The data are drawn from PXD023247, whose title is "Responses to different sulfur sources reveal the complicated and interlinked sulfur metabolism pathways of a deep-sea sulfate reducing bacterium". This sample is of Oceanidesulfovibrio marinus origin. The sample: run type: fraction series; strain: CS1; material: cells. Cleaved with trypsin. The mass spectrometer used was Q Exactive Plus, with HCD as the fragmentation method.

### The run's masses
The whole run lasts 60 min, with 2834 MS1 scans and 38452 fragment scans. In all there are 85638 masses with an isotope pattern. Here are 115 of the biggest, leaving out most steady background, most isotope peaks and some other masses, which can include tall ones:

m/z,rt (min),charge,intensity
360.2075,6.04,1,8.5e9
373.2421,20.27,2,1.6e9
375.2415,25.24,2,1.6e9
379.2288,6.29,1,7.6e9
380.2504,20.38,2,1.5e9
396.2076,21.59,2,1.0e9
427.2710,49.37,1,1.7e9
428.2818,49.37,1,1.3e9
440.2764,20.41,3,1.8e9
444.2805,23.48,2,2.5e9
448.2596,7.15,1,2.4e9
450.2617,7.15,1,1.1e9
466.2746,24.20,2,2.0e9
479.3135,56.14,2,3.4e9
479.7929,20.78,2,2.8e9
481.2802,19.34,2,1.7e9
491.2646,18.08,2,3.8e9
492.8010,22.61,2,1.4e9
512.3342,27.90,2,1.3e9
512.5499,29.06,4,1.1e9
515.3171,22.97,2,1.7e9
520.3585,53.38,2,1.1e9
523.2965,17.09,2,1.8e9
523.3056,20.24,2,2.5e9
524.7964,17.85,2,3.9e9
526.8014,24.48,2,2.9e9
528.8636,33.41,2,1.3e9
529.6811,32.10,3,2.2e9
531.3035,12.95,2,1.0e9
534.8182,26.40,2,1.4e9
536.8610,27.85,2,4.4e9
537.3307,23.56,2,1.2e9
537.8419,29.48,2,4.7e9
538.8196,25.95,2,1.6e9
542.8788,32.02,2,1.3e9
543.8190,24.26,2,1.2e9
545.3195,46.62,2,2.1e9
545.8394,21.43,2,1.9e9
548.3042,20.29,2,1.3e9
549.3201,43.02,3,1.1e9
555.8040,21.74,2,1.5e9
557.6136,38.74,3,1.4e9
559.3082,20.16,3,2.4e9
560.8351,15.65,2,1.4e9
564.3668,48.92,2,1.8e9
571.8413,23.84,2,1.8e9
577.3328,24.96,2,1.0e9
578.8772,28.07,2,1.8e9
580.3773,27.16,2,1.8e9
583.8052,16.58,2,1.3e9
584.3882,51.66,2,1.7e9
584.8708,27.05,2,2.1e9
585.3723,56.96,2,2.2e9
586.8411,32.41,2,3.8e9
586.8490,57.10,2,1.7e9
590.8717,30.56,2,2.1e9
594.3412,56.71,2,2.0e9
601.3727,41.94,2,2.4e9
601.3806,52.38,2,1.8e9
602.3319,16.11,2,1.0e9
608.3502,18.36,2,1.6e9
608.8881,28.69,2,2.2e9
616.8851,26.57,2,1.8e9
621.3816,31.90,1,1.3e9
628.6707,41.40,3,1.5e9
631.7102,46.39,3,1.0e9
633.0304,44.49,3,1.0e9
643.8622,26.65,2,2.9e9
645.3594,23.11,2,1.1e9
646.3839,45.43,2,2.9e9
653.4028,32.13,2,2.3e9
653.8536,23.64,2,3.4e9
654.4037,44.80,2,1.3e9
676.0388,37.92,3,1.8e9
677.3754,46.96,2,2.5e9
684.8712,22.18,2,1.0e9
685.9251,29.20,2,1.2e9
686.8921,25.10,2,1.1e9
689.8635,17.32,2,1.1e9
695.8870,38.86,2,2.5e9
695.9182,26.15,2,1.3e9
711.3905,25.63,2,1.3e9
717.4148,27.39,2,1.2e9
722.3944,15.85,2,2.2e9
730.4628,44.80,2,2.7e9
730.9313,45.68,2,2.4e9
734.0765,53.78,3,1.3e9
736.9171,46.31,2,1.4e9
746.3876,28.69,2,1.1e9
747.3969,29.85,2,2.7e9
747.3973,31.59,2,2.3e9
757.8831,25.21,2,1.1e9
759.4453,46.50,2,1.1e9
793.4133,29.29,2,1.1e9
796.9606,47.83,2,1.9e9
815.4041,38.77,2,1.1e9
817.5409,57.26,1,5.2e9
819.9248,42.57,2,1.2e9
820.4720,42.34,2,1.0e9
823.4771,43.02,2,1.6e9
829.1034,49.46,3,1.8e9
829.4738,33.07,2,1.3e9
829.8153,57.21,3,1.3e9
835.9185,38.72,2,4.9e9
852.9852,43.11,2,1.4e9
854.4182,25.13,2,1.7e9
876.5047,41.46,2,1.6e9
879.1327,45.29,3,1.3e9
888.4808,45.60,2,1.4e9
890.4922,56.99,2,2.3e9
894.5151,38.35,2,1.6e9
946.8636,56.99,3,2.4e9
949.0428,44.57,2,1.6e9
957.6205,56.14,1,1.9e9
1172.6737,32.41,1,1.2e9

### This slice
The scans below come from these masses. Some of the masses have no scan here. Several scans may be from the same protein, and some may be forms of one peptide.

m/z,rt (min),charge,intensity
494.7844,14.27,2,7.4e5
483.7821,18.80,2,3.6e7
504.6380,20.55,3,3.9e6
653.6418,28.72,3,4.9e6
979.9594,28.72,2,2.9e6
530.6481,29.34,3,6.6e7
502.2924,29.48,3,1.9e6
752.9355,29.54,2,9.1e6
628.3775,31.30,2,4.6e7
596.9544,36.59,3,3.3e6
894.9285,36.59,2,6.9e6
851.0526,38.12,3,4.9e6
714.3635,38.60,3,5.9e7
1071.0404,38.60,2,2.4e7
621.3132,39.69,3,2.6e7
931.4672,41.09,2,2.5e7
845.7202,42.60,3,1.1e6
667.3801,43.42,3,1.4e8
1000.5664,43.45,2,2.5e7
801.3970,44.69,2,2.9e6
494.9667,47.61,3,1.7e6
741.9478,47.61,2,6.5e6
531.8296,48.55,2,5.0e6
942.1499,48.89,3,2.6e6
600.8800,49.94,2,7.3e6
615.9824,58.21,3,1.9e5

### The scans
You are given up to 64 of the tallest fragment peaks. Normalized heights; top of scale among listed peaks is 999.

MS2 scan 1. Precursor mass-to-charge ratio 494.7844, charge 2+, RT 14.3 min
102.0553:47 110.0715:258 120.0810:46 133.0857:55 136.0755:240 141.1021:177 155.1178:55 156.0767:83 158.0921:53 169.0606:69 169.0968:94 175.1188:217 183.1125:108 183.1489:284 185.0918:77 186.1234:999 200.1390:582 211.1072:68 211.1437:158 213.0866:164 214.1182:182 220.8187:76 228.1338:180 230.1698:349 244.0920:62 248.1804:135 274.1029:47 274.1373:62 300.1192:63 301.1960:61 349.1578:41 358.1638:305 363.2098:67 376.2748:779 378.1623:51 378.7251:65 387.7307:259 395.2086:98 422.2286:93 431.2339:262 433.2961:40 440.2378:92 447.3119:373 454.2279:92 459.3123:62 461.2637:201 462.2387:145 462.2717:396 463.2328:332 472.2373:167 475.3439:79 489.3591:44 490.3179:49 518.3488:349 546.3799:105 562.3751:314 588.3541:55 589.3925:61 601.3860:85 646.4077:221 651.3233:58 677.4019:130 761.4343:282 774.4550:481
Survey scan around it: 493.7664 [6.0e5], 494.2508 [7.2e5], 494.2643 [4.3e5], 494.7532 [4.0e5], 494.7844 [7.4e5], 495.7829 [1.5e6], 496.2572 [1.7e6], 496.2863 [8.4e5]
Top candidate: NLDGAAAK(+229.16)
How sure: secure, 99%
Peaks accounted for:
- 376.2748: y1+
- 447.3119: y2+
- 518.3488: y3+
- 646.4077: y5+
- 761.4343: y6+
- 228.1338: b2+
- 211.1072: b2-NH3+
- 200.1390: a2+
- 214.1182: int(AAA)
- 244.0920: int(DGA)
- 230.1698: tag ion

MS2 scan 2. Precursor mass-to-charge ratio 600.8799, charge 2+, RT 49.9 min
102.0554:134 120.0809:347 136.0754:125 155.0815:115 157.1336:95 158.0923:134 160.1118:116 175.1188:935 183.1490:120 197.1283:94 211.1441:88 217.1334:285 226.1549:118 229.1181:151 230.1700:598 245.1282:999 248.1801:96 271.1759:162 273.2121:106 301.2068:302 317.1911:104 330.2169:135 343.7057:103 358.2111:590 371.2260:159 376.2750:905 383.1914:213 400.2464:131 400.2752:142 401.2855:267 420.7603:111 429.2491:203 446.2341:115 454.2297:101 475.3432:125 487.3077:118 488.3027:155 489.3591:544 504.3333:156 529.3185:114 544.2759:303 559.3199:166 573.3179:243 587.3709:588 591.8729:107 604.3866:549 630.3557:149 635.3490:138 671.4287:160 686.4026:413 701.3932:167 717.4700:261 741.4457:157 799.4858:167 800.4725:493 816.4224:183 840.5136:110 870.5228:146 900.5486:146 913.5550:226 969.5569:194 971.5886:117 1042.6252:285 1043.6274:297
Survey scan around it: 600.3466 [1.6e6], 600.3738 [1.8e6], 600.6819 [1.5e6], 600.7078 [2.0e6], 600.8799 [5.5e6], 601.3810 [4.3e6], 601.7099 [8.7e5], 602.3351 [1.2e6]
Top candidate: (+229.16)-AVSLAELLR
How sure: secure, 99%
Peaks accounted for:
- 175.1188: y1+
- 401.2855: y3+
- 900.5486: y8+
- 301.2068: b1+
- 400.2752: b2+
- 487.3077: b3+
- 671.4287: b5+
- 800.4725: b6+
- 913.5550: b7+
- 158.0923: y1-NH3+
- 271.1759: y2-NH3+
- 273.2121: a1+
- 591.8729: p-H2O++
- 371.2260: int(VSLA)
- 102.0554: imm(E)
- 230.1700: tag ion

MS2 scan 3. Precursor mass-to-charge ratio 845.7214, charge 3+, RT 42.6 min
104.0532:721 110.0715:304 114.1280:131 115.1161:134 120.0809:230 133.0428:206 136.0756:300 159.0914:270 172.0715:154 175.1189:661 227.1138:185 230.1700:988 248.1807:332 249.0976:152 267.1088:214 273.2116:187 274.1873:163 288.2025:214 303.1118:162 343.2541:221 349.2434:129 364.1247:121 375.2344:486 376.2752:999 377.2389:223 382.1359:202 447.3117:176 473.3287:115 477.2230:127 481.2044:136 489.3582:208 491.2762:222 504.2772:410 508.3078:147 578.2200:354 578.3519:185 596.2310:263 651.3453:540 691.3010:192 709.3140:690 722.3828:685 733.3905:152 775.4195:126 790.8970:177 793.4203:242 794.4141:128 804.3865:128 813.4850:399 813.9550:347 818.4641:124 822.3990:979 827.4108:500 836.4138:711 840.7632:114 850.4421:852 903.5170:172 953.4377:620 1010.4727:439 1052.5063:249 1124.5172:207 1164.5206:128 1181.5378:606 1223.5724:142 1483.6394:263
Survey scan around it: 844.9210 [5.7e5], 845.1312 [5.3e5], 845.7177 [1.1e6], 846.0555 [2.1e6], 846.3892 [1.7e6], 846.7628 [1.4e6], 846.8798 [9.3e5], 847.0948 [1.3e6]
Top candidate: EHDVDILMVGGGMGNC(+57.02)GAAFETVR
How sure: secure, 99%
Peaks accounted for:
- 175.1189: y1+
- 274.1873: y2+
- 375.2344: y3+
- 504.2772: y4+
- 651.3453: y5+
- 722.3828: y6+
- 793.4203: y7+
- 850.4421: y8+
- 1010.4727: y9+
- 1124.5172: y10+
- 1181.5378: y11+
- 1483.6394: y15+
- 267.1088: b2+
- 382.1359: b3+
- 481.2044: b4+
- 596.2310: b5+
- 709.3140: b6+
- 822.3990: b7+
- 953.4377: b8+
- 477.2230: b8++
- 1052.5063: b9+
- 1223.5724: b12+
- 1164.5206: y11-NH3+
- 249.0976: b2-H2O+
- 364.1247: b3-H2O+
- 578.2200: b5-H2O+
- 691.3010: b6-H2O+
- 804.3865: b7-H2O+
- 172.0715: int(GN)
- 303.1118: int(MGN)
- 104.0532: imm(M)
- 110.0715: imm(H)
- 120.0809: imm(F)
- 133.0428: imm(C(cam))

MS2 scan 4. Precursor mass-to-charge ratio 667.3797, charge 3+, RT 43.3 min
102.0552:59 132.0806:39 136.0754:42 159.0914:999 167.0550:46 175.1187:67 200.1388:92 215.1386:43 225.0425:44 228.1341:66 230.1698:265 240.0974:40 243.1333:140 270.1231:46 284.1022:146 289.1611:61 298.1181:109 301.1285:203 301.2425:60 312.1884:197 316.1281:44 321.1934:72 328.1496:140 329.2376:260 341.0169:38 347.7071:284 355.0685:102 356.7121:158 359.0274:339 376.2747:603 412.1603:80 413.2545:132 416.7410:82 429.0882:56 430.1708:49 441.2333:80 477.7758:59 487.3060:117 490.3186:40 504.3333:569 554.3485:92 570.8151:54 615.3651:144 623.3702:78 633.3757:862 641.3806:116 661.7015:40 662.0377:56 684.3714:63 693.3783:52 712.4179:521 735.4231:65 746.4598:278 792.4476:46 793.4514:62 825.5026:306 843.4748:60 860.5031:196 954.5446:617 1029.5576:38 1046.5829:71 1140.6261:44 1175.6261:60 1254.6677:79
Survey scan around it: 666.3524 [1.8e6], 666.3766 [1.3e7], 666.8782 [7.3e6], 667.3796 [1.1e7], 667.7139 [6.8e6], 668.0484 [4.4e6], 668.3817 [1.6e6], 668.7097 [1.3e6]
Top candidate: (+229.16)-VPQSAIEWNIEQK(+229.16)
How sure: secure, 99%
Peaks accounted for:
- 376.2747: y1+
- 504.3333: y2+
- 633.3757: y3+
- 746.4598: y4+
- 860.5031: y5+
- 1046.5829: y6+
- 1175.6261: y7+
- 329.2376: b1+
- 554.3485: b3+
- 641.3806: b4+
- 712.4179: b5+
- 825.5026: b6+
- 954.5446: b7+
- 1140.6261: b8+
- 1254.6677: b9+
- 487.3060: y2-NH3+
- 615.3651: y3-H2O+
- 843.4748: y5-NH3+
- 1029.5576: y6-NH3+
- 623.3702: b4-H2O+
- 301.2425: a1+
- 661.7015: p-NH3+++
- 200.1388: int(NI-CO)
- 215.1386: int(IE-CO)
- 228.1341: int(NI)
- 243.1333: int(IE)
- 298.1181: int(EW-H2O)
- 301.1285: int(WN)
- 316.1281: int(EW)
- 412.1603: int(EWN-H2O)
- 430.1708: int(EWN)
- 102.0552: imm(E)
- 159.0914: imm(W)
- 230.1698: tag ion
- 662.0377: p-NH3+++ isotope

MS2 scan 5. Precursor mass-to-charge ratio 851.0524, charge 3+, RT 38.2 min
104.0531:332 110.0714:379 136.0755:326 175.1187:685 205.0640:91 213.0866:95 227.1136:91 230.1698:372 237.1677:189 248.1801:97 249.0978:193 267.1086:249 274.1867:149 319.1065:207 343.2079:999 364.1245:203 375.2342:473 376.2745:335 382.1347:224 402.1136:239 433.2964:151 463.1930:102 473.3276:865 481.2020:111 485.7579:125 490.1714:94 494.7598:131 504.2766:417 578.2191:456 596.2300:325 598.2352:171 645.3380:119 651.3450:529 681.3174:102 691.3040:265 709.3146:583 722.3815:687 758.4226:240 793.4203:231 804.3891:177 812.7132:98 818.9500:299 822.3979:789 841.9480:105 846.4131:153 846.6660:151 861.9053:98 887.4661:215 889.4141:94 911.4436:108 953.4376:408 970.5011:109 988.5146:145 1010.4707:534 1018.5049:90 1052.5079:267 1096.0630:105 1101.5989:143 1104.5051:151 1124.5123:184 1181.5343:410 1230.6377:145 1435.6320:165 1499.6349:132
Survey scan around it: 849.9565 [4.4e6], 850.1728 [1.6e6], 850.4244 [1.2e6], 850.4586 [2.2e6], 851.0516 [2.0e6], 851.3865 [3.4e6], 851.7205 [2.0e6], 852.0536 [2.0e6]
Relative to scan 3, this peptide measures about 15.99 Da heavier. Recurring here: that scan's y3+, y4+, y5+, y6+, y7+, y9+, y10+ and y11+. Shifted by that mass: scan 3's y15+ to 1499.6349.
Top candidate: EHDVDILMVGGGM(+15.99)GNC(+57.02)GAAFETVR
How sure: secure, 99%
Peaks accounted for:
- 175.1187: y1+
- 274.1867: y2+
- 375.2342: y3+
- 504.2766: y4+
- 651.3450: y5+
- 722.3815: y6+
- 793.4203: y7+
- 1010.4707: y9+
- 1124.5123: y10+
- 1181.5343: y11+
- 1499.6349: y15+
- 267.1086: b2+
- 382.1347: b3+
- 481.2020: b4+
- 596.2300: b5+
- 709.3146: b6+
- 822.3979: b7+
- 953.4376: b8+
- 1052.5079: b9+
- 1435.6320: y15-CH4SO+
- 249.0978: b2-H2O+
- 364.1245: b3-H2O+
- 463.1930: b4-H2O+
- 578.2191: b5-H2O+
- 691.3040: b6-H2O+
- 804.3891: b7-H2O+
- 681.3174: a6+
- 205.0640: int(GM(+15.99))
- 319.1065: int(M(+15.99)GN)
- 104.0531: imm(M)
- 110.0714: imm(H)

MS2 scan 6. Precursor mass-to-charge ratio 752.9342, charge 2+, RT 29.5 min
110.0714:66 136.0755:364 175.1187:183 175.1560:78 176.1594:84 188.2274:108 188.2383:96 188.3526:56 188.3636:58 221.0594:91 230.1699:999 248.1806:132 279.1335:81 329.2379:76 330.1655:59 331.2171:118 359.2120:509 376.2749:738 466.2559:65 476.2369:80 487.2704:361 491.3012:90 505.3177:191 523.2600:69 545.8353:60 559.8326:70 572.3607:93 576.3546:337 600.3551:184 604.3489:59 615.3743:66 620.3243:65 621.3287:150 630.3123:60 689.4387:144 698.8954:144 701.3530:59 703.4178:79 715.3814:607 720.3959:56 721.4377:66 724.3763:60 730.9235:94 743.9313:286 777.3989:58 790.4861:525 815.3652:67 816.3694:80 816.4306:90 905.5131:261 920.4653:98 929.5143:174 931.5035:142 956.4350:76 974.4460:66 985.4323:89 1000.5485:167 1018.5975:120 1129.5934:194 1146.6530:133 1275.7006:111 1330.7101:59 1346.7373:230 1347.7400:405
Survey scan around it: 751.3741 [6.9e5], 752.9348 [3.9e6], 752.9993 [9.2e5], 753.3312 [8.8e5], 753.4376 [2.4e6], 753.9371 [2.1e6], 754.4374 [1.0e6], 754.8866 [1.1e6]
Top candidate: (+229.16)-EQIDTLAEK(+229.16)
How sure: secure, 99%
Peaks accounted for:
- 376.2749: y1+
- 505.3177: y2+
- 576.3546: y3+
- 689.4387: y4+
- 790.4861: y5+
- 905.5131: y6+
- 1018.5975: y7+
- 1146.6530: y8+
- 359.2120: b1+
- 487.2704: b2+
- 600.3551: b3+
- 715.3814: b4+
- 816.4306: b5+
- 929.5143: b6+
- 1000.5485: b7+
- 1129.5934: b8+
- 331.2171: a1+
- 572.3607: a3+
- 743.9313: p-H2O++
- 330.1655: int(IDT)
- 230.1699: tag ion

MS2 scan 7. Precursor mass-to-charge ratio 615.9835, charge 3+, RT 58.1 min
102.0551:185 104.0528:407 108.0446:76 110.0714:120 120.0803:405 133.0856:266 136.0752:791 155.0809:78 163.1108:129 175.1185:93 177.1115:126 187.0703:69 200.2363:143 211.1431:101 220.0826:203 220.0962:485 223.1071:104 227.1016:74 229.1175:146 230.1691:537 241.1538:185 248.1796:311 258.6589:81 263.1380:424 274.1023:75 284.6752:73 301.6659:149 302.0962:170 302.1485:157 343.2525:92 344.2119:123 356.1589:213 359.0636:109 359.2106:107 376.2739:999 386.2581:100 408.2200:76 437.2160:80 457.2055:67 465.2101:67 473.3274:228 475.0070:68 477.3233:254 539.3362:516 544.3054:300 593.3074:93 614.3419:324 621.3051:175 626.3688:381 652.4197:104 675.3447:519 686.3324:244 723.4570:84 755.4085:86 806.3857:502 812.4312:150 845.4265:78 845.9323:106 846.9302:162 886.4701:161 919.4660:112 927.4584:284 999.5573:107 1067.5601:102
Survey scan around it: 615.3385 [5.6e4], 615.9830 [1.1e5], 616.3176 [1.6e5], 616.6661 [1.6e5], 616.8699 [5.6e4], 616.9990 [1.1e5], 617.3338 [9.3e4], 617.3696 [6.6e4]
Top candidate: (+229.16)-WQMMIN(+0.98)GESYK(+229.16)
How sure: probable, 90%
Peaks accounted for:
- 376.2739: y1+
- 539.3362: y2+
- 626.3688: y3+
- 755.4085: y4+
- 812.4312: y5+
- 927.4584: y6+
- 544.3054: b2+
- 675.3447: b3+
- 806.3857: b4+
- 919.4660: b5+
- 274.1023: int(GES)
- 302.0962: int(N(+0.98)GE)
- 102.0551: imm(E)
- 104.0528: imm(M)
- 136.0752: imm(Y)
- 230.1691: tag ion

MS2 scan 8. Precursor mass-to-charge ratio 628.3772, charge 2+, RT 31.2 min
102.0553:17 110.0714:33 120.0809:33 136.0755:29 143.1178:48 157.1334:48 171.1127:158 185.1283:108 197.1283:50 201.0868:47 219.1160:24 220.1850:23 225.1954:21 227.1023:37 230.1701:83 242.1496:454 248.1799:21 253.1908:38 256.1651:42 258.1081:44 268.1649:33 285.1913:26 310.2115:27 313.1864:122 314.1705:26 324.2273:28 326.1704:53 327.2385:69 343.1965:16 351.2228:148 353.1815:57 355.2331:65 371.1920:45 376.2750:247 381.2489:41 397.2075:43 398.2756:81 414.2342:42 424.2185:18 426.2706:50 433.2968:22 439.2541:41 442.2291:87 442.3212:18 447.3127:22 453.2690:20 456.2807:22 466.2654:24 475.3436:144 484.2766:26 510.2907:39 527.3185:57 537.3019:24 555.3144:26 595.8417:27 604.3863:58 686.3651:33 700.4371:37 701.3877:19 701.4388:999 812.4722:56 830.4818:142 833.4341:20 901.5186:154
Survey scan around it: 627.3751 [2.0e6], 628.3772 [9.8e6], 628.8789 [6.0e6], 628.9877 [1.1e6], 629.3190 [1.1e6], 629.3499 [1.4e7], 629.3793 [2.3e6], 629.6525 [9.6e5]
Top candidate: GLALAEPEVK(+229.16)
How sure: secure, 99%
Peaks accounted for:
- 376.2750: y1+
- 475.3436: y2+
- 604.3863: y3+
- 701.4388: y4+
- 830.4818: y5+
- 901.5186: y6+
- 171.1127: b2+
- 242.1496: b3+
- 355.2331: b4+
- 426.2706: b5+
- 555.3144: b6+
- 812.4722: y5-H2O+
- 537.3019: b6-H2O+
- 143.1178: a2+
- 327.2385: a4+
- 398.2756: a5+
- 527.3185: a6+
- 157.1334: int(LA-CO)
- 185.1283: int(LA)
- 201.0868: int(AE)
- 227.1023: int(EP)
- 256.1651: int(ALA)
- 314.1705: int(LAE)
- 326.1704: int(PEV)
- 102.0553: imm(E)
- 230.1701: tag ion

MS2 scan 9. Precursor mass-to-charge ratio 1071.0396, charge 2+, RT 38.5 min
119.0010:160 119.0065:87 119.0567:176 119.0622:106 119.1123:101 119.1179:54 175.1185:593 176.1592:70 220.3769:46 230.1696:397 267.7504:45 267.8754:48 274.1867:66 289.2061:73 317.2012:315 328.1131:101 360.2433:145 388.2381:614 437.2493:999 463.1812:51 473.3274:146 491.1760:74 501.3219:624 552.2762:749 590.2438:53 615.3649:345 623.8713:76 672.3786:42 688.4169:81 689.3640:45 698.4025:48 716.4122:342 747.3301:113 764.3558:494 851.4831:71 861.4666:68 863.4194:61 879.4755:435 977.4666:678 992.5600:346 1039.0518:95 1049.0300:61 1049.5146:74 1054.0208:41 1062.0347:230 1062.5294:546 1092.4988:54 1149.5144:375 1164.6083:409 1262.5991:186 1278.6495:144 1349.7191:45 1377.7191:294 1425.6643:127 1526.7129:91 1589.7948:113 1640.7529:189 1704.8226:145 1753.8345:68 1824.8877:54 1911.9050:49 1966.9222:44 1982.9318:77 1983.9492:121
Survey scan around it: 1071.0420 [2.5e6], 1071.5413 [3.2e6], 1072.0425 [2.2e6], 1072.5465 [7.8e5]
Top candidate: (+229.16)-SAINTYIGDNVPDDYVR
How sure: secure, 99%
Peaks accounted for:
- 175.1185: y1+
- 274.1867: y2+
- 437.2493: y3+
- 552.2762: y4+
- 764.3558: y6+
- 863.4194: y7+
- 977.4666: y8+
- 1092.4988: y9+
- 1149.5144: y10+
- 1262.5991: y11+
- 1425.6643: y12+
- 1526.7129: y13+
- 1640.7529: y14+
- 1753.8345: y15+
- 1824.8877: y16+
- 317.2012: b1+
- 388.2381: b2+
- 501.3219: b3+
- 615.3649: b4+
- 716.4122: b5+
- 879.4755: b6+
- 992.5600: b7+
- 1164.6083: b9+
- 1278.6495: b10+
- 1377.7191: b11+
- 1589.7948: b13+
- 1704.8226: b14+
- 747.3301: y6-NH3+
- 698.4025: b5-H2O+
- 861.4666: b6-H2O+
- 289.2061: a1+
- 360.2433: a2+
- 473.3274: a3+
- 688.4169: a5+
- 851.4831: a6+
- 1349.7191: a11+
- 1062.0347: p-H2O++
- 1062.5294: p-NH3++
- 328.1131: int(PDD)
- 491.1760: int(PDDY)
- 590.2438: int(PDDYV)
- 230.1696: tag ion

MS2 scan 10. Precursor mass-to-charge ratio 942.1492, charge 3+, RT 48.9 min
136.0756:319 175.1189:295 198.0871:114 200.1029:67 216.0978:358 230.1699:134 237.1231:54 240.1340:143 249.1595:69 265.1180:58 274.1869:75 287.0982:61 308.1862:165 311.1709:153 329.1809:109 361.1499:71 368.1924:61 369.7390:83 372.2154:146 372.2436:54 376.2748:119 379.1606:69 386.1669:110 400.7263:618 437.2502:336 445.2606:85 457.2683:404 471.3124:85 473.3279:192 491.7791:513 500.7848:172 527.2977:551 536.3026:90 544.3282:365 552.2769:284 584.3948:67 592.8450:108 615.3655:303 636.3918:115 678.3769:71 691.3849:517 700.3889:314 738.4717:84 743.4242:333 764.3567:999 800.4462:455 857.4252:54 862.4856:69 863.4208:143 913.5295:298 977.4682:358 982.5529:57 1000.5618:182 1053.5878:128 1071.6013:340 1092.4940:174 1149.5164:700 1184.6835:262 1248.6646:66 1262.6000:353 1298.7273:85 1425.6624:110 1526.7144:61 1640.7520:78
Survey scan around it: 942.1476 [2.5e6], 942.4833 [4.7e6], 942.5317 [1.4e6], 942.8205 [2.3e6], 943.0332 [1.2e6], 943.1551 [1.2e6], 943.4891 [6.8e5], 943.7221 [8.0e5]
Compared with scan 9, the neutral mass is about 683.36 Da heavier. Shared peaks include that scan's y7+, y8+, y9+, y10+, y11+, y12+, y13+ and y14+. Moved by the same mass: scan 9's b1+ to 1000.5618 (b9+ here), b2+ to 1071.6013 (b10+ here), b3+ to 1184.6835 (b11+ here), b4+ to 1298.7273 (b12+ here).
Top candidate: (+229.16)-SGAVAQGLSAINTYIGDNVPDDYVR
How sure: secure, 99%
Peaks accounted for:
- 175.1189: y1+
- 274.1869: y2+
- 437.2502: y3+
- 552.2769: y4+
- 764.3567: y6+
- 863.4208: y7+
- 977.4682: y8+
- 1092.4940: y9+
- 1149.5164: y10+
- 1262.6000: y11+
- 1425.6624: y12+
- 1526.7144: y13+
- 1640.7520: y14+
- 445.2606: b3+
- 544.3282: b4+
- 615.3655: b5+
- 743.4242: b6+
- 800.4462: b7+
- 913.5295: b8+
- 1000.5618: b9+
- 1071.6013: b10+
- 1184.6835: b11+
- 1298.7273: b12+
- 982.5529: b9-H2O+
- 1053.5878: b10-H2O+
- 198.0871: int(NT-H2O)
- 200.1029: int(AQ)
- 216.0978: int(NT)
- 237.1231: int(TY-CO)
- 265.1180: int(TY)
- 287.0982: int(GDN)
- 311.1709: int(NVP)
- 329.1809: int(INT)
- 361.1499: int(NTY-H2O)
- 379.1606: int(NTY)
- 386.1669: int(GDNV)
- 136.0756: imm(Y)
- 230.1699: tag ion
Another precursor seems to contribute: (+229.16)-AAVLYDIASDYPK(+229.16), 2+, precursor 942.53. Ions: b2+ 372.2436, y1+ 376.2748, b3+ 471.3124, y2+ 473.3279, b4+ 584.3948, y3+ 636.3918, b6+ 862.4856, b10+ 1248.6646

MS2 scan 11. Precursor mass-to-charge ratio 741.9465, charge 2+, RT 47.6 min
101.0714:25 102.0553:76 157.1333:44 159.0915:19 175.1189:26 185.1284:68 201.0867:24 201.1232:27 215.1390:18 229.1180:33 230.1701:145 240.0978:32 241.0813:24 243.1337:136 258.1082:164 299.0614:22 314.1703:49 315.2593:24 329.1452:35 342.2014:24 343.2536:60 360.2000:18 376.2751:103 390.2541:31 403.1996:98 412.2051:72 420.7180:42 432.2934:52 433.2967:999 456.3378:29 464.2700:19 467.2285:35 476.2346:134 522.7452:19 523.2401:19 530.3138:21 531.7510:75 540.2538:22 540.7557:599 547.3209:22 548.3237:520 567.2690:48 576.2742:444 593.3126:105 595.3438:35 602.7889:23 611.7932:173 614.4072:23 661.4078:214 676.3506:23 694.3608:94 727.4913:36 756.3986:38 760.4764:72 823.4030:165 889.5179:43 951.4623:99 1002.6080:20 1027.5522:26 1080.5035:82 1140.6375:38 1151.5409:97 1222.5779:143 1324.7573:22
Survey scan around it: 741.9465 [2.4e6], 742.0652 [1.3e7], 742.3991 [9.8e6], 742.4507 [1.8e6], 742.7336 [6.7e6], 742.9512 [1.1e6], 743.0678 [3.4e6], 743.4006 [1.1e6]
Top candidate: (+229.16)-LLGTIPGLENAR
How sure: probable, 90%
Peaks accounted for:
- 175.1189: y1+
- 360.2000: y3+
- 756.3986: y7+
- 1027.5522: y10+
- 1140.6375: y11+
- 343.2536: b1+
- 456.3378: b2+
- 614.4072: b4+
- 727.4913: b5+
- 315.2593: a1+
- 102.0553: imm(E)
- 230.1701: tag ion
Another precursor seems to contribute: (+229.16)-SFETEQEAALEVLNGK(+229.16), 3+, precursor 741.74. Ions: y1+ 376.2751, y2+ 433.2967, b2+ 464.2700, b3+ 593.3126, b4+ 694.3608, b5+ 823.4030, b6+ 951.4623, b7+ 1080.5035, b8+ 1151.5409, b9+ 1222.5779

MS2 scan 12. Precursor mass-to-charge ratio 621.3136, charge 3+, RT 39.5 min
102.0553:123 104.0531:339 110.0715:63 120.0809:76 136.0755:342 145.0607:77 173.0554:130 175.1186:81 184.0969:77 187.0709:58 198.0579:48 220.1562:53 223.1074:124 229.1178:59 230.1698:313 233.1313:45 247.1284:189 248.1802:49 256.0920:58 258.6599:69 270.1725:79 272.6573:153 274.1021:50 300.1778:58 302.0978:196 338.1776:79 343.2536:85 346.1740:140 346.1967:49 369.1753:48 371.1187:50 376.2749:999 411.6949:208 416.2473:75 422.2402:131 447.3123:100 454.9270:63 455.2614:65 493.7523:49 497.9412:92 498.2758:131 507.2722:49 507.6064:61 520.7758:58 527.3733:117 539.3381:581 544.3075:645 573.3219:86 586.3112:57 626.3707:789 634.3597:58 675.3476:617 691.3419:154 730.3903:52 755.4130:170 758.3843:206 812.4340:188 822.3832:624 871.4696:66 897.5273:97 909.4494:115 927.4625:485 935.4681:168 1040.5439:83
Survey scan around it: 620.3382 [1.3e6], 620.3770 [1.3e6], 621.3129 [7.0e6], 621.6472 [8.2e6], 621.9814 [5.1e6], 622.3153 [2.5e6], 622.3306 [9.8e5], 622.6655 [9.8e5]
Against scan 7, this peptide measures about 15.99 Da heavier. Recurring here: that scan's b2+, y1+, y2+, y3+, y4+, y5+ and y6+. Moved by the same mass: that scan's b3+ to 691.3419, b4+ to 822.3832, b5+ to 935.4681.
Top candidate: (+229.16)-WQM(+15.99)MIN(+0.98)GESYK(+229.16)
How sure: uncertain, 60%
Not ruled out: (+229.16)-WQMM(+15.99)IN(+0.98)GESYK(+229.16) - uncertain, 40%
The site of the modification is ambiguous.
Peaks accounted for, taking the likeliest candidate:
- 376.2749: y1+
- 539.3381: y2+
- 270.1725: y2++
- 626.3707: y3+
- 755.4130: y4+
- 812.4340: y5+
- 927.4625: y6+
- 1040.5439: y7+
- 520.7758: y7++
- 416.2473: b1+
- 544.3075: b2+
- 691.3419: b3+
- 822.3832: b4+
- 935.4681: b5+
- 909.4494: y6-H2O+
- 758.3843: b4-CH4SO+
- 871.4696: b5-CH4SO+
- 145.0607: int(N(+0.98)G-CO)
- 173.0554: int(N(+0.98)G)
- 187.0709: int(GE)
- 229.1178: int(IN(+0.98))
- 256.0920: int(GES-H2O)
- 274.1021: int(GES)
- 302.0978: int(N(+0.98)GE)
- 102.0553: imm(E)
- 104.0531: imm(M)
- 136.0755: imm(Y)
- 230.1698: tag ion

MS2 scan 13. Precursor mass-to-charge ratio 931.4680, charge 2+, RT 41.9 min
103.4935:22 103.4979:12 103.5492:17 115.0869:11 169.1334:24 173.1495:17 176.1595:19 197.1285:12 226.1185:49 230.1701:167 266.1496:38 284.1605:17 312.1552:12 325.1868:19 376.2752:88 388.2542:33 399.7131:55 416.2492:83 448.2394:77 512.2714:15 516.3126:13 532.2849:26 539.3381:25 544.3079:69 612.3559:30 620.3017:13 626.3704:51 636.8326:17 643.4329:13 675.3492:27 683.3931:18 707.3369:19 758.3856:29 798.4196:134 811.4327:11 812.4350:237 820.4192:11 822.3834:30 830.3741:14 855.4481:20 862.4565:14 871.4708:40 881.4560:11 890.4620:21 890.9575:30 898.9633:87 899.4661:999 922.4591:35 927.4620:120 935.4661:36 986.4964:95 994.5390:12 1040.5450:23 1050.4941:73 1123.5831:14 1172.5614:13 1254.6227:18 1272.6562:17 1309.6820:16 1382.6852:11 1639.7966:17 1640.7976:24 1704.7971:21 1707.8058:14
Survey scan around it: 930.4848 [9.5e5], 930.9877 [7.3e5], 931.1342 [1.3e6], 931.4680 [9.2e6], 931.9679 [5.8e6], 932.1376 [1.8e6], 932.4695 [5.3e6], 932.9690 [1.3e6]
Compared with scan 7, the neutral mass is about 15.99 Da heavier. The peaks in common include scan 7's b2+, b3+, y1+, y2+, y3+, y5+ and y6+. Moved by the same mass: scan 7's b4+ to 822.3834, b5+ to 935.4661.
Top candidate: (+229.16)-WQMM(+15.99)IN(+0.98)GESYK(+229.16)
How sure: probable, 90%
Not ruled out: (+229.16)-WQM(+15.99)MIN(+0.98)GESYK(+229.16) - outside chance, 5%
The site of the modification is ambiguous.
Peaks accounted for, taking the likeliest candidate:
- 376.2752: y1+
- 539.3381: y2+
- 626.3704: y3+
- 812.4350: y5+
- 927.4620: y6+
- 1040.5450: y7+
- 416.2492: b1+
- 544.3079: b2+
- 675.3492: b3+
- 822.3834: b4+
- 935.4661: b5+
- 1050.4941: b6+
- 1123.5831: y8-CH4SO+
- 1254.6227: y9-CH4SO+
- 1382.6852: y10-CH4SO+
- 758.3856: b4-CH4SO+
- 871.4708: b5-CH4SO+
- 986.4964: b6-CH4SO+
- 1172.5614: b8-CH4SO+
- 388.2542: a1+
- 516.3126: a2+
- 899.4661: p-CH4SO++
- 922.4591: p-H2O++
- 230.1701: tag ion

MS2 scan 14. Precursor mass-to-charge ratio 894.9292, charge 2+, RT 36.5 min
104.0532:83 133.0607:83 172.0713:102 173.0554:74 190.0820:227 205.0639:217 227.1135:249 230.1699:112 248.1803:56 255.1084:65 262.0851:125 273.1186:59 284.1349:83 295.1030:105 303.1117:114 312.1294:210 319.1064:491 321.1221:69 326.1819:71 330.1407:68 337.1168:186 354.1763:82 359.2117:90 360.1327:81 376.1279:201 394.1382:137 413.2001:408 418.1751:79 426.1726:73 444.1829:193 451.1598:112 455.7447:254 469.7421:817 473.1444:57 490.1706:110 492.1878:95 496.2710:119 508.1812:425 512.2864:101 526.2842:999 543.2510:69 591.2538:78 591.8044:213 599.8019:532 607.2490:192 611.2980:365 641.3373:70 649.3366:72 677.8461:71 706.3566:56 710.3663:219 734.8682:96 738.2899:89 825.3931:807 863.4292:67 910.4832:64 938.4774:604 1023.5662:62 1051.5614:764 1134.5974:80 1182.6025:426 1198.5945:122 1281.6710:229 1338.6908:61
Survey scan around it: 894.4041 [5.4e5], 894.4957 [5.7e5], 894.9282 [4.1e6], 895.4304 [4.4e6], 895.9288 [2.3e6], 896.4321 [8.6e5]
Top candidate: (+229.16)-EHDVDILMVGGGM(+15.99)GN
How sure: secure, 99%
Peaks accounted for:
- 133.0607: y1+
- 190.0820: y2+
- 337.1168: y3+
- 394.1382: y4+
- 451.1598: y5+
- 508.1812: y6+
- 607.2490: y7+
- 738.2899: y8+
- 359.2117: b1+
- 496.2710: b2+
- 611.2980: b3+
- 710.3663: b4+
- 825.3931: b5+
- 938.4774: b6+
- 1051.5614: b7+
- 526.2842: b7++
- 1182.6025: b8+
- 591.8044: b8++
- 1281.6710: b9+
- 641.3373: b9++
- 1338.6908: b10+
- 172.0713: y2-H2O+
- 173.0554: y2-NH3+
- 273.1186: y3-CH4SO+
- 319.1064: y3-H2O+
- 330.1407: y4-CH4SO+
- 376.1279: y4-H2O+
- 444.1829: y6-CH4SO+
- 543.2510: y7-CH4SO+
- 910.4832: a6+
- 1023.5662: a7+
- 205.0639: int(GM(+15.99))
- 262.0851: int(GGM(+15.99))
- 104.0532: imm(M)
- 230.1699: tag ion

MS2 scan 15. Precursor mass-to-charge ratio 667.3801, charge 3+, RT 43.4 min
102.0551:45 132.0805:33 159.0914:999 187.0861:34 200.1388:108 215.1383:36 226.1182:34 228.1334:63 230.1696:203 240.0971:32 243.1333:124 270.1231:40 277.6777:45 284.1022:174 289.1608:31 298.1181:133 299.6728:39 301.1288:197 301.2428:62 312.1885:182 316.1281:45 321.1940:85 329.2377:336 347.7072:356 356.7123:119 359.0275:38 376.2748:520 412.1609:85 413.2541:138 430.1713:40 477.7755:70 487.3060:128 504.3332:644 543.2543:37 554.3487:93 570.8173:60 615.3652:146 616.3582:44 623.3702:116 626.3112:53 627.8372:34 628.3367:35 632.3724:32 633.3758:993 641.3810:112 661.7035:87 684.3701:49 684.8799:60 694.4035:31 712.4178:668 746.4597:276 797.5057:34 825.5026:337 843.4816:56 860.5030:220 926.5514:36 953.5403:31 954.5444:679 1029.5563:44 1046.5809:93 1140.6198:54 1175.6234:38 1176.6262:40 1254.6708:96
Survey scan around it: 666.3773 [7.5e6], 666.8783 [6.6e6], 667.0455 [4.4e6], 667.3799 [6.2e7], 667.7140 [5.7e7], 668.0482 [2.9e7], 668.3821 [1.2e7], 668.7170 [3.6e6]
The same precursor as scan 4 and at about the same time. Shared peaks include scan 4's b9+, y1+, y2+, y3+, y4+, y5+, y6+ and y7+.
Top candidate: (+229.16)-VPQSAIEWNIEQK(+229.16)
How sure: secure, 99%
Peaks accounted for:
- 376.2748: y1+
- 504.3332: y2+
- 633.3758: y3+
- 746.4597: y4+
- 860.5030: y5+
- 1046.5809: y6+
- 1175.6234: y7+
- 329.2377: b1+
- 554.3487: b3+
- 641.3810: b4+
- 712.4178: b5+
- 825.5026: b6+
- 954.5444: b7+
- 1140.6198: b8+
- 1254.6708: b9+
- 487.3060: y2-NH3+
- 615.3652: y3-H2O+
- 843.4816: y5-NH3+
- 1029.5563: y6-NH3+
- 623.3702: b4-H2O+
- 694.4035: b5-H2O+
- 301.2428: a1+
- 797.5057: a6+
- 926.5514: a7+
- 661.7035: p-NH3+++
- 200.1388: int(NI-CO)
- 215.1383: int(IE-CO)
- 226.1182: int(PQ)
- 228.1334: int(NI)
- 243.1333: int(IE)
- 298.1181: int(EW-H2O)
- 301.1288: int(WN)
- 316.1281: int(EW)
- 412.1609: int(EWN-H2O)
- 430.1713: int(EWN)
- 543.2543: int(IEWN)
- 626.3112: int(PQSAIE)
- 102.0551: imm(E)
- 159.0914: imm(W)
- 230.1696: tag ion
- 1176.6262: y7+ isotope

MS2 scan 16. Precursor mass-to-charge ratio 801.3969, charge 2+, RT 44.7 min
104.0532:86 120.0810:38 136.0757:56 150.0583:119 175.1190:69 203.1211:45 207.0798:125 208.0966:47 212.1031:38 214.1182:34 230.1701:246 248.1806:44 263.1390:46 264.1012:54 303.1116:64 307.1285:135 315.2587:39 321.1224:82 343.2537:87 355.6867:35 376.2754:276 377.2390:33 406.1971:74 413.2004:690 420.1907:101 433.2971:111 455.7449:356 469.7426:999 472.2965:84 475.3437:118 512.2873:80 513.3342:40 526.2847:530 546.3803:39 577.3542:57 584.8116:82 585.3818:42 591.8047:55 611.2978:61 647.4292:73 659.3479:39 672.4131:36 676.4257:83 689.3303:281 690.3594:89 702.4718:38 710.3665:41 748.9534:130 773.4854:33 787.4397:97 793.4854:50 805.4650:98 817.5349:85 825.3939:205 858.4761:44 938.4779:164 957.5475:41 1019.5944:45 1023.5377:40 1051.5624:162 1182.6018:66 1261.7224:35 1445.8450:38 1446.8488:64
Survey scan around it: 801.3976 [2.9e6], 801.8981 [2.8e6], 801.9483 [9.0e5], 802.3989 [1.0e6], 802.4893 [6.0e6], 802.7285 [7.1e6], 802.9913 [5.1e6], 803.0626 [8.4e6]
Against scan 14, this peptide measures about 187.06 Da lighter. The peaks in common include that scan's b3+, b4+, b5+, b6+, b7+, b7++, b8+ and b8++. Moved by the same mass: scan 14's y4+ to 207.0798 (y2+ here), y5+ to 264.1012 (y3+ here), y6+ to 321.1224 (y4+ here), y7+ to 420.1907 (y5+ here).
Top candidate: (+229.16)-EHDVDILMVGGGM
How sure: secure, 99%
Peaks accounted for:
- 150.0583: y1+
- 207.0798: y2+
- 264.1012: y3+
- 321.1224: y4+
- 420.1907: y5+
- 611.2978: b3+
- 710.3665: b4+
- 825.3939: b5+
- 938.4779: b6+
- 469.7426: b6++
- 1051.5624: b7+
- 526.2847: b7++
- 1182.6018: b8+
- 591.8047: b8++
- 303.1116: y4-H2O+
- 214.1182: int(VGG)
- 104.0532: imm(M)
- 230.1701: tag ion

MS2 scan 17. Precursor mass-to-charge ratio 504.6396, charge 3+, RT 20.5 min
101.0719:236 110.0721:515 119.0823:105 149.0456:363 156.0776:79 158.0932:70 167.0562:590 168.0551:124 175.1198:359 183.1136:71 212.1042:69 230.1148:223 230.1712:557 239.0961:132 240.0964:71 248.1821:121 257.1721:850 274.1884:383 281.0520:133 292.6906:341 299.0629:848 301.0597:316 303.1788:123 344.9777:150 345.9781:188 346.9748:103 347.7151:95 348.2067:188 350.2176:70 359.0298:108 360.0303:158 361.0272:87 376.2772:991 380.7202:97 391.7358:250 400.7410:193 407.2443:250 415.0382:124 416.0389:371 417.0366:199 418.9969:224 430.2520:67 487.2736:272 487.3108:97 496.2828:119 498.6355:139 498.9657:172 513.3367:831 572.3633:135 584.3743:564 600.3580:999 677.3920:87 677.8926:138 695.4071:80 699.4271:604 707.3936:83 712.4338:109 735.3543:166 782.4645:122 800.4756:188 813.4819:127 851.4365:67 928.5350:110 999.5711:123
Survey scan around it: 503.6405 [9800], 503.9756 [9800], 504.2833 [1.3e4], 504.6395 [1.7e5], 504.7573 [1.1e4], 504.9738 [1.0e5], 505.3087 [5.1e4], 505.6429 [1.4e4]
Top candidate: (+229.16)-AEGLVTQAHK(+229.16)
How sure: secure, 99%
Peaks accounted for:
- 376.2772: y1+
- 513.3367: y2+
- 257.1721: y2++
- 584.3743: y3+
- 292.6906: y3++
- 712.4338: y4+
- 813.4819: y5+
- 407.2443: y5++
- 430.2520: b2+
- 487.2736: b3+
- 600.3580: b4+
- 699.4271: b5+
- 800.4756: b6+
- 928.5350: b7+
- 999.5711: b8+
- 695.4071: y4-NH3+
- 348.2067: y4-NH3++
- 782.4645: b6-H2O+
- 572.3633: a4+
- 498.6355: p-H2O+++
- 498.9657: p-NH3+++
- 212.1042: int(TQ-H2O)
- 230.1148: int(TQ)
- 101.0719: imm(Q)
- 110.0721: imm(H)
- 230.1712: tag ion

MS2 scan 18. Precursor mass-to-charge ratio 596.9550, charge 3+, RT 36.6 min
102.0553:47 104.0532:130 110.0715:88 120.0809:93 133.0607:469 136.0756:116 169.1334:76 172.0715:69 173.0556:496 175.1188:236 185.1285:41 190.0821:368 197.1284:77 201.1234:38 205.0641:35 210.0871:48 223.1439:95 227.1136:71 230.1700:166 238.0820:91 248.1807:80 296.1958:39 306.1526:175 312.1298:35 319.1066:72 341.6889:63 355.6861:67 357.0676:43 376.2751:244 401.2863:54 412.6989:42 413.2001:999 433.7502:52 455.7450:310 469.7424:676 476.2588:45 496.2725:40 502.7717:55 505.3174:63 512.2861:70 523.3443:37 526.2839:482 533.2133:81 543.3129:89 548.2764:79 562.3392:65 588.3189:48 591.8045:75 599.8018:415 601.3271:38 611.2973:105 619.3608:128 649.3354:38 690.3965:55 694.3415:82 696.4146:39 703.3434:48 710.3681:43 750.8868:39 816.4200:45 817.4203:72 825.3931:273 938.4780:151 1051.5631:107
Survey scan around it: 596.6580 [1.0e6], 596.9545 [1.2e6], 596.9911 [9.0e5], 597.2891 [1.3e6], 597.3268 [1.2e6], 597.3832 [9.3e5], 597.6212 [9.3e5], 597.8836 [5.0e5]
The same neutral mass as scan 14, at another charge and at about the same time. A modification may sit on another residue here, which would move the fragments between the two sites. The peaks in common include scan 14's b3+, b4+, b5+, b6+, b7+, b7++, y1+ and y2+.
Top candidate: (+229.16)-EHDVDILM(+15.99)VGGGMGN
How sure: secure, 98%
Peaks accounted for:
- 133.0607: y1+
- 190.0821: y2+
- 496.2725: b2+
- 611.2973: b3+
- 306.1526: b3++
- 710.3681: b4+
- 355.6861: b4++
- 825.3931: b5+
- 413.2001: b5++
- 938.4780: b6+
- 469.7424: b6++
- 1051.5631: b7+
- 526.2839: b7++
- 599.8018: b8++
- 649.3354: b9++
- 172.0715: y2-H2O+
- 173.0556: y2-NH3+
- 102.0553: imm(E)
- 104.0532: imm(M)
- 110.0715: imm(H)
- 230.1700: tag ion

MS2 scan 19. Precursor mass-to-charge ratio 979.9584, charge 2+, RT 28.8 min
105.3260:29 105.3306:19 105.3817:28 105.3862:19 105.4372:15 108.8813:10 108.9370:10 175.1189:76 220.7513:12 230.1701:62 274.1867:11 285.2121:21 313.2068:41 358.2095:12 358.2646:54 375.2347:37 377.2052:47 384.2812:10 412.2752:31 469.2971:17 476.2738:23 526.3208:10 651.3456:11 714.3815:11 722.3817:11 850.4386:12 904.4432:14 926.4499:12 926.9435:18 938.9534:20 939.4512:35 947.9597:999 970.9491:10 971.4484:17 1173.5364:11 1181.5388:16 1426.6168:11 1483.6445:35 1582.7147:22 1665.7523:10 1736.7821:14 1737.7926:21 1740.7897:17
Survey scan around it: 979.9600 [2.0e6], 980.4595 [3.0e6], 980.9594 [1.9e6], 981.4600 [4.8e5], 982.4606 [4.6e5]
Relative to scan 5, this peptide measures about 592.23 Da lighter. The peaks in common include scan 5's y1+, y2+, y3+, y5+, y6+ and y11+.
Top candidate: (+229.16)-M(+15.99)VGGGMGNC(+57.02)GAAFETVR
How sure: secure, 99%
Peaks accounted for:
- 175.1189: y1+
- 274.1867: y2+
- 375.2347: y3+
- 651.3456: y5+
- 722.3817: y6+
- 850.4386: y8+
- 1181.5388: y11+
- 1426.6168: y14+
- 1483.6445: y15+
- 1582.7147: y16+
- 377.2052: b1+
- 476.2738: b2+
- 358.2095: y3-NH3+
- 412.2752: b2-CH4SO+
- 469.2971: b3-CH4SO+
- 526.3208: b4-CH4SO+
- 714.3815: b6-CH4SO+
- 1173.5364: b11-CH4SO+
- 947.9597: p-CH4SO++
- 970.9491: p-H2O++
- 971.4484: p-NH3++
- 230.1701: tag ion

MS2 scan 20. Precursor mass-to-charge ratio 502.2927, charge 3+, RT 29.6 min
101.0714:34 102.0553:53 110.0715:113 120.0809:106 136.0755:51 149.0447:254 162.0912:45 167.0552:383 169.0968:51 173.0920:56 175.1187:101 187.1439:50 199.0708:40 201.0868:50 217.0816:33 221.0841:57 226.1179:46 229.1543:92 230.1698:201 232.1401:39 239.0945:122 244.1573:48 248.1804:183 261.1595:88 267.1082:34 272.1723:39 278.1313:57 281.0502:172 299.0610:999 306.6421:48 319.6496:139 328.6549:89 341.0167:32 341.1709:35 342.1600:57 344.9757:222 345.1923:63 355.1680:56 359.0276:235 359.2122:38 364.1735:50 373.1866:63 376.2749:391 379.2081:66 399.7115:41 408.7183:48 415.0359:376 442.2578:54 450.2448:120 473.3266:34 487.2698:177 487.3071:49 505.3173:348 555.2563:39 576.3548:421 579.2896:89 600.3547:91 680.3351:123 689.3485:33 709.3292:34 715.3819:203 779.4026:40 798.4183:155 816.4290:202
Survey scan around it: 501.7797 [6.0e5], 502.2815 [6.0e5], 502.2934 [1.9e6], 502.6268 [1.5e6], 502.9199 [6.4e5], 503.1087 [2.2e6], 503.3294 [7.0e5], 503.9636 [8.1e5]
Same neutral mass as scan 6, in a different charge state and at about the same time. Recurring here: that scan's b1+, b2+, b3+, b4+, b5+, y1+, y2+ and y3+.
Top candidate: (+229.16)-EQIDTLAEK(+229.16)
How sure: secure, 99%
Peaks accounted for:
- 376.2749: y1+
- 505.3173: y2+
- 576.3548: y3+
- 359.2122: b1+
- 487.2698: b2+
- 600.3547: b3+
- 715.3819: b4+
- 816.4290: b5+
- 487.3071: y2-H2O+
- 244.1573: y2-H2O++
- 798.4183: b5-H2O+
- 101.0714: imm(Q)
- 102.0553: imm(E)
- 230.1698: tag ion

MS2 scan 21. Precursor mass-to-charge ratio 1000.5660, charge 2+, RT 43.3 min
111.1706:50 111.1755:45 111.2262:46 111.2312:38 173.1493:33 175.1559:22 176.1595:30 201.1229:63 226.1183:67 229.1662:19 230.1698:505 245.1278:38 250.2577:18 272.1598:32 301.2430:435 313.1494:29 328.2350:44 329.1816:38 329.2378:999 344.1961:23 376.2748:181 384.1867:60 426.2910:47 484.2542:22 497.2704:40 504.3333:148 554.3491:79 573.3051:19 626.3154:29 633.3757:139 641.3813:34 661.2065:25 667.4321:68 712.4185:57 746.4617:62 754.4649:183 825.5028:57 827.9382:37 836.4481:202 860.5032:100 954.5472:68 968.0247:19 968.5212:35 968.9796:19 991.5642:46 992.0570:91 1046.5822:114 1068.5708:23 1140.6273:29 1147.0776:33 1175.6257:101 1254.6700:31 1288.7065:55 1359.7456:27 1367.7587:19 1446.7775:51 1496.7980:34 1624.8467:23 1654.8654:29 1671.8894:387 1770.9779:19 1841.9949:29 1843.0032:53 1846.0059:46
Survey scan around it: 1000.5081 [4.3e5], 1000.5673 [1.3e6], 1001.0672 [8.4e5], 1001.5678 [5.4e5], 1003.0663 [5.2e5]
Same neutral mass as scan 4, at another charge and at about the same time. Shared peaks include scan 4's b9+, y1+, y2+, y3+, y4+, y5+, y6+ and y7+.
Top candidate: (+229.16)-VPQSAIEWNIEQK(+229.16)
How sure: secure, 99%
Peaks accounted for:
- 376.2748: y1+
- 504.3333: y2+
- 633.3757: y3+
- 746.4617: y4+
- 860.5032: y5+
- 1046.5822: y6+
- 1175.6257: y7+
- 1288.7065: y8+
- 1359.7456: y9+
- 1446.7775: y10+
- 1671.8894: y12+
- 836.4481: y12++
- 329.2378: b1+
- 426.2910: b2+
- 554.3491: b3+
- 641.3813: b4+
- 712.4185: b5+
- 825.5028: b6+
- 954.5472: b7+
- 1140.6273: b8+
- 1254.6700: b9+
- 1367.7587: b10+
- 1496.7980: b11+
- 1624.8467: b12+
- 1654.8654: y12-NH3+
- 827.9382: y12-NH3++
- 301.2430: a1+
- 991.5642: p-H2O++
- 992.0570: p-NH3++
- 226.1183: int(PQ)
- 272.1598: int(SAI)
- 313.1494: int(PQS)
- 384.1867: int(PQSA)
- 497.2704: int(PQSAI)
- 626.3154: int(PQSAIE)
- 230.1698: tag ion

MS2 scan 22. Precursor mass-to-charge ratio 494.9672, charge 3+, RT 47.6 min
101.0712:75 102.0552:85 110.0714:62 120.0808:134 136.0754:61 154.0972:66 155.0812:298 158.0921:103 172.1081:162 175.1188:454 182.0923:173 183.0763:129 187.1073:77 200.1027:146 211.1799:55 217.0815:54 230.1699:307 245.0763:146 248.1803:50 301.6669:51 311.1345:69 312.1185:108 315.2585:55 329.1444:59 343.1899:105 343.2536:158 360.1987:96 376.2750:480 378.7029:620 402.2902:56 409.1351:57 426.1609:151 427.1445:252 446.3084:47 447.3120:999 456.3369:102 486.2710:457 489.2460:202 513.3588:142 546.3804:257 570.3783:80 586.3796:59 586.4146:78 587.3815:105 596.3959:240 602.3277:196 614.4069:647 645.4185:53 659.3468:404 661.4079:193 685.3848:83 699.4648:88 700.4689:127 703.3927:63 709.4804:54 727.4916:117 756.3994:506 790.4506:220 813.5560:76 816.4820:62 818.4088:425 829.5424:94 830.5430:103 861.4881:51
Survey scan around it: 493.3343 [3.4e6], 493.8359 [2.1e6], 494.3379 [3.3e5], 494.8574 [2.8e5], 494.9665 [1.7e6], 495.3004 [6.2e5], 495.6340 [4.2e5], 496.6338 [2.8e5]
Same neutral mass as scan 11, at another charge and at about the same time. Shared peaks include that scan's b1+, b2+, b4+, b5+, y1+, y3+ and y7+.
Top candidate: (+229.16)-LLGTIPGLENAR
How sure: secure, 99%
Peaks accounted for:
- 175.1188: y1+
- 360.1987: y3+
- 489.2460: y4+
- 602.3277: y5+
- 301.6669: y5++
- 659.3468: y6+
- 756.3994: y7+
- 378.7029: y7++
- 343.1899: y10+++
- 343.2536: b1+
- 456.3369: b2+
- 513.3588: b3+
- 614.4069: b4+
- 727.4916: b5+
- 158.0921: y1-NH3+
- 596.3959: b4-H2O+
- 709.4804: b5-H2O+
- 315.2585: a1+
- 586.4146: a4+
- 102.0552: imm(E)
- 230.1699: tag ion

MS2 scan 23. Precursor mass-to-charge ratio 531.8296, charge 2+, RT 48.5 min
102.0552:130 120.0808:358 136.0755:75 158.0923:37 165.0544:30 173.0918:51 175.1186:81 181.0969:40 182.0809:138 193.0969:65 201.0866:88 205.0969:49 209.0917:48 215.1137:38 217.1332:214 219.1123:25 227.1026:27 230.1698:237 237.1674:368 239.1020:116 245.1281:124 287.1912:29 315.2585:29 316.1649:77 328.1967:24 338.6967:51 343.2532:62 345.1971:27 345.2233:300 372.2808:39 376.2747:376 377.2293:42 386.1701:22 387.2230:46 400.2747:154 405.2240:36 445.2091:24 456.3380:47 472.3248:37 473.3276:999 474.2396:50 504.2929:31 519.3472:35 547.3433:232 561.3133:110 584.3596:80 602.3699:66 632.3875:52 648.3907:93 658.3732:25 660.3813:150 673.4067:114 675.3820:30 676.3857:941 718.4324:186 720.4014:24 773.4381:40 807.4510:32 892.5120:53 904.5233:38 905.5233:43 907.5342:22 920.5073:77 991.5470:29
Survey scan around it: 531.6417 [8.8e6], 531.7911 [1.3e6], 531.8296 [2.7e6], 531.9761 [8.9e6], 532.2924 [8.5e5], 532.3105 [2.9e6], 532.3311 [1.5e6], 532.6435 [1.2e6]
Top candidate: unassigned

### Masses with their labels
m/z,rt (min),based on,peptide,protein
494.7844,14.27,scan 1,NLDGAAAK(+229.16),Adenylyl-sulfate reductase subunit alpha (A0A6P1ZPA3)
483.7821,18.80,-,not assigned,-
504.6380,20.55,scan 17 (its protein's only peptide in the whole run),(+229.16)-AEGLVTQAHK(+229.16),Sigma-54-dependent Fis family transcriptional regulator (A0A6P1ZGN0) (rests on one peptide)
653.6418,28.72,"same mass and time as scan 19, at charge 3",(+229.16)-M(+15.99)VGGGMGNC(+57.02)GAAFETVR,Adenylyl-sulfate reductase subunit alpha (A0A6P1ZPA3)
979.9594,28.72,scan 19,(+229.16)-M(+15.99)VGGGMGNC(+57.02)GAAFETVR,Adenylyl-sulfate reductase subunit alpha (A0A6P1ZPA3)
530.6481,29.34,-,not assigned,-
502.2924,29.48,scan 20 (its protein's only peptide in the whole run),(+229.16)-EQIDTLAEK(+229.16),Flavodoxin family protein (A0ABX6NCP4) (rests on one peptide)
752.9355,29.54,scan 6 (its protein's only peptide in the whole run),(+229.16)-EQIDTLAEK(+229.16),Flavodoxin family protein (A0ABX6NCP4) (rests on one peptide)
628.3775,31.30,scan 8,GLALAEPEVK(+229.16),Adenylyl-sulfate reductase subunit alpha (A0A6P1ZPA3)
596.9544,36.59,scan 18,(+229.16)-EHDVDILM(+15.99)VGGGMGN,Adenylyl-sulfate reductase subunit alpha (A0A6P1ZPA3)
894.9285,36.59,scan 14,(+229.16)-EHDVDILMVGGGM(+15.99)GN,Adenylyl-sulfate reductase subunit alpha (A0A6P1ZPA3)
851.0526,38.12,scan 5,EHDVDILMVGGGM(+15.99)GNC(+57.02)GAAFETVR,Adenylyl-sulfate reductase subunit alpha (A0A6P1ZPA3)
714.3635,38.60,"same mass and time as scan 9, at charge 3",(+229.16)-SAINTYIGDNVPDDYVR,Adenylyl-sulfate reductase subunit alpha (A0A6P1ZPA3)
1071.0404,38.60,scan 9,(+229.16)-SAINTYIGDNVPDDYVR,Adenylyl-sulfate reductase subunit alpha (A0A6P1ZPA3)
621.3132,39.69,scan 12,(+229.16)-WQM(+15.99)MIN(+0.98)GESYK(+229.16) (site uncertain),Adenylyl-sulfate reductase subunit alpha (A0A6P1ZPA3)
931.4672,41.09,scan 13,(+229.16)-WQMM(+15.99)IN(+0.98)GESYK(+229.16) (site uncertain),Adenylyl-sulfate reductase subunit alpha (A0A6P1ZPA3)
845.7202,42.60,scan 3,EHDVDILMVGGGMGNC(+57.02)GAAFETVR,Adenylyl-sulfate reductase subunit alpha (A0A6P1ZPA3)
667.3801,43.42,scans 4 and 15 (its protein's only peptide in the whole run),(+229.16)-VPQSAIEWNIEQK(+229.16),CheW-like domain-containing protein (A0A6P1ZEH9) (rests on one peptide)
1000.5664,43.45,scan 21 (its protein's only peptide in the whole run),(+229.16)-VPQSAIEWNIEQK(+229.16),CheW-like domain-containing protein (A0A6P1ZEH9) (rests on one peptide)
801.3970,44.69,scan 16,(+229.16)-EHDVDILMVGGGM,Adenylyl-sulfate reductase subunit alpha (A0A6P1ZPA3)
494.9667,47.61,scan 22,(+229.16)-LLGTIPGLENAR,mnmG
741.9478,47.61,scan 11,(+229.16)-LLGTIPGLENAR,mnmG
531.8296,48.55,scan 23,not assigned,-
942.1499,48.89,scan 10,(+229.16)-SGAVAQGLSAINTYIGDNVPDDYVR,Adenylyl-sulfate reductase subunit alpha (A0A6P1ZPA3)
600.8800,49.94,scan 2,(+229.16)-AVSLAELLR,mnmG
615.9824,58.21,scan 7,(+229.16)-WQMMIN(+0.98)GESYK(+229.16),Adenylyl-sulfate reductase subunit alpha (A0A6P1ZPA3)

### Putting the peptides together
- Scans 1, 3, 5, 7, 8, 9, 10, 12, 13, 14, 16, 18 and 19: 9 peptides of Adenylyl-sulfate reductase subunit alpha (DQK91_00230, A0A6P1ZPA3). These scans cover residues 12-45, 67-91, 136-143 and 161-171 of its 664 residues.
- Scans 2, 11 and 22: 2 peptides of tRNA uridine 5-carboxymethylaminomethyl modification enzyme MnmG (mnmG, A0ABX6NBS9). These scans cover residues 325-336 and 507-515 of its 634 residues.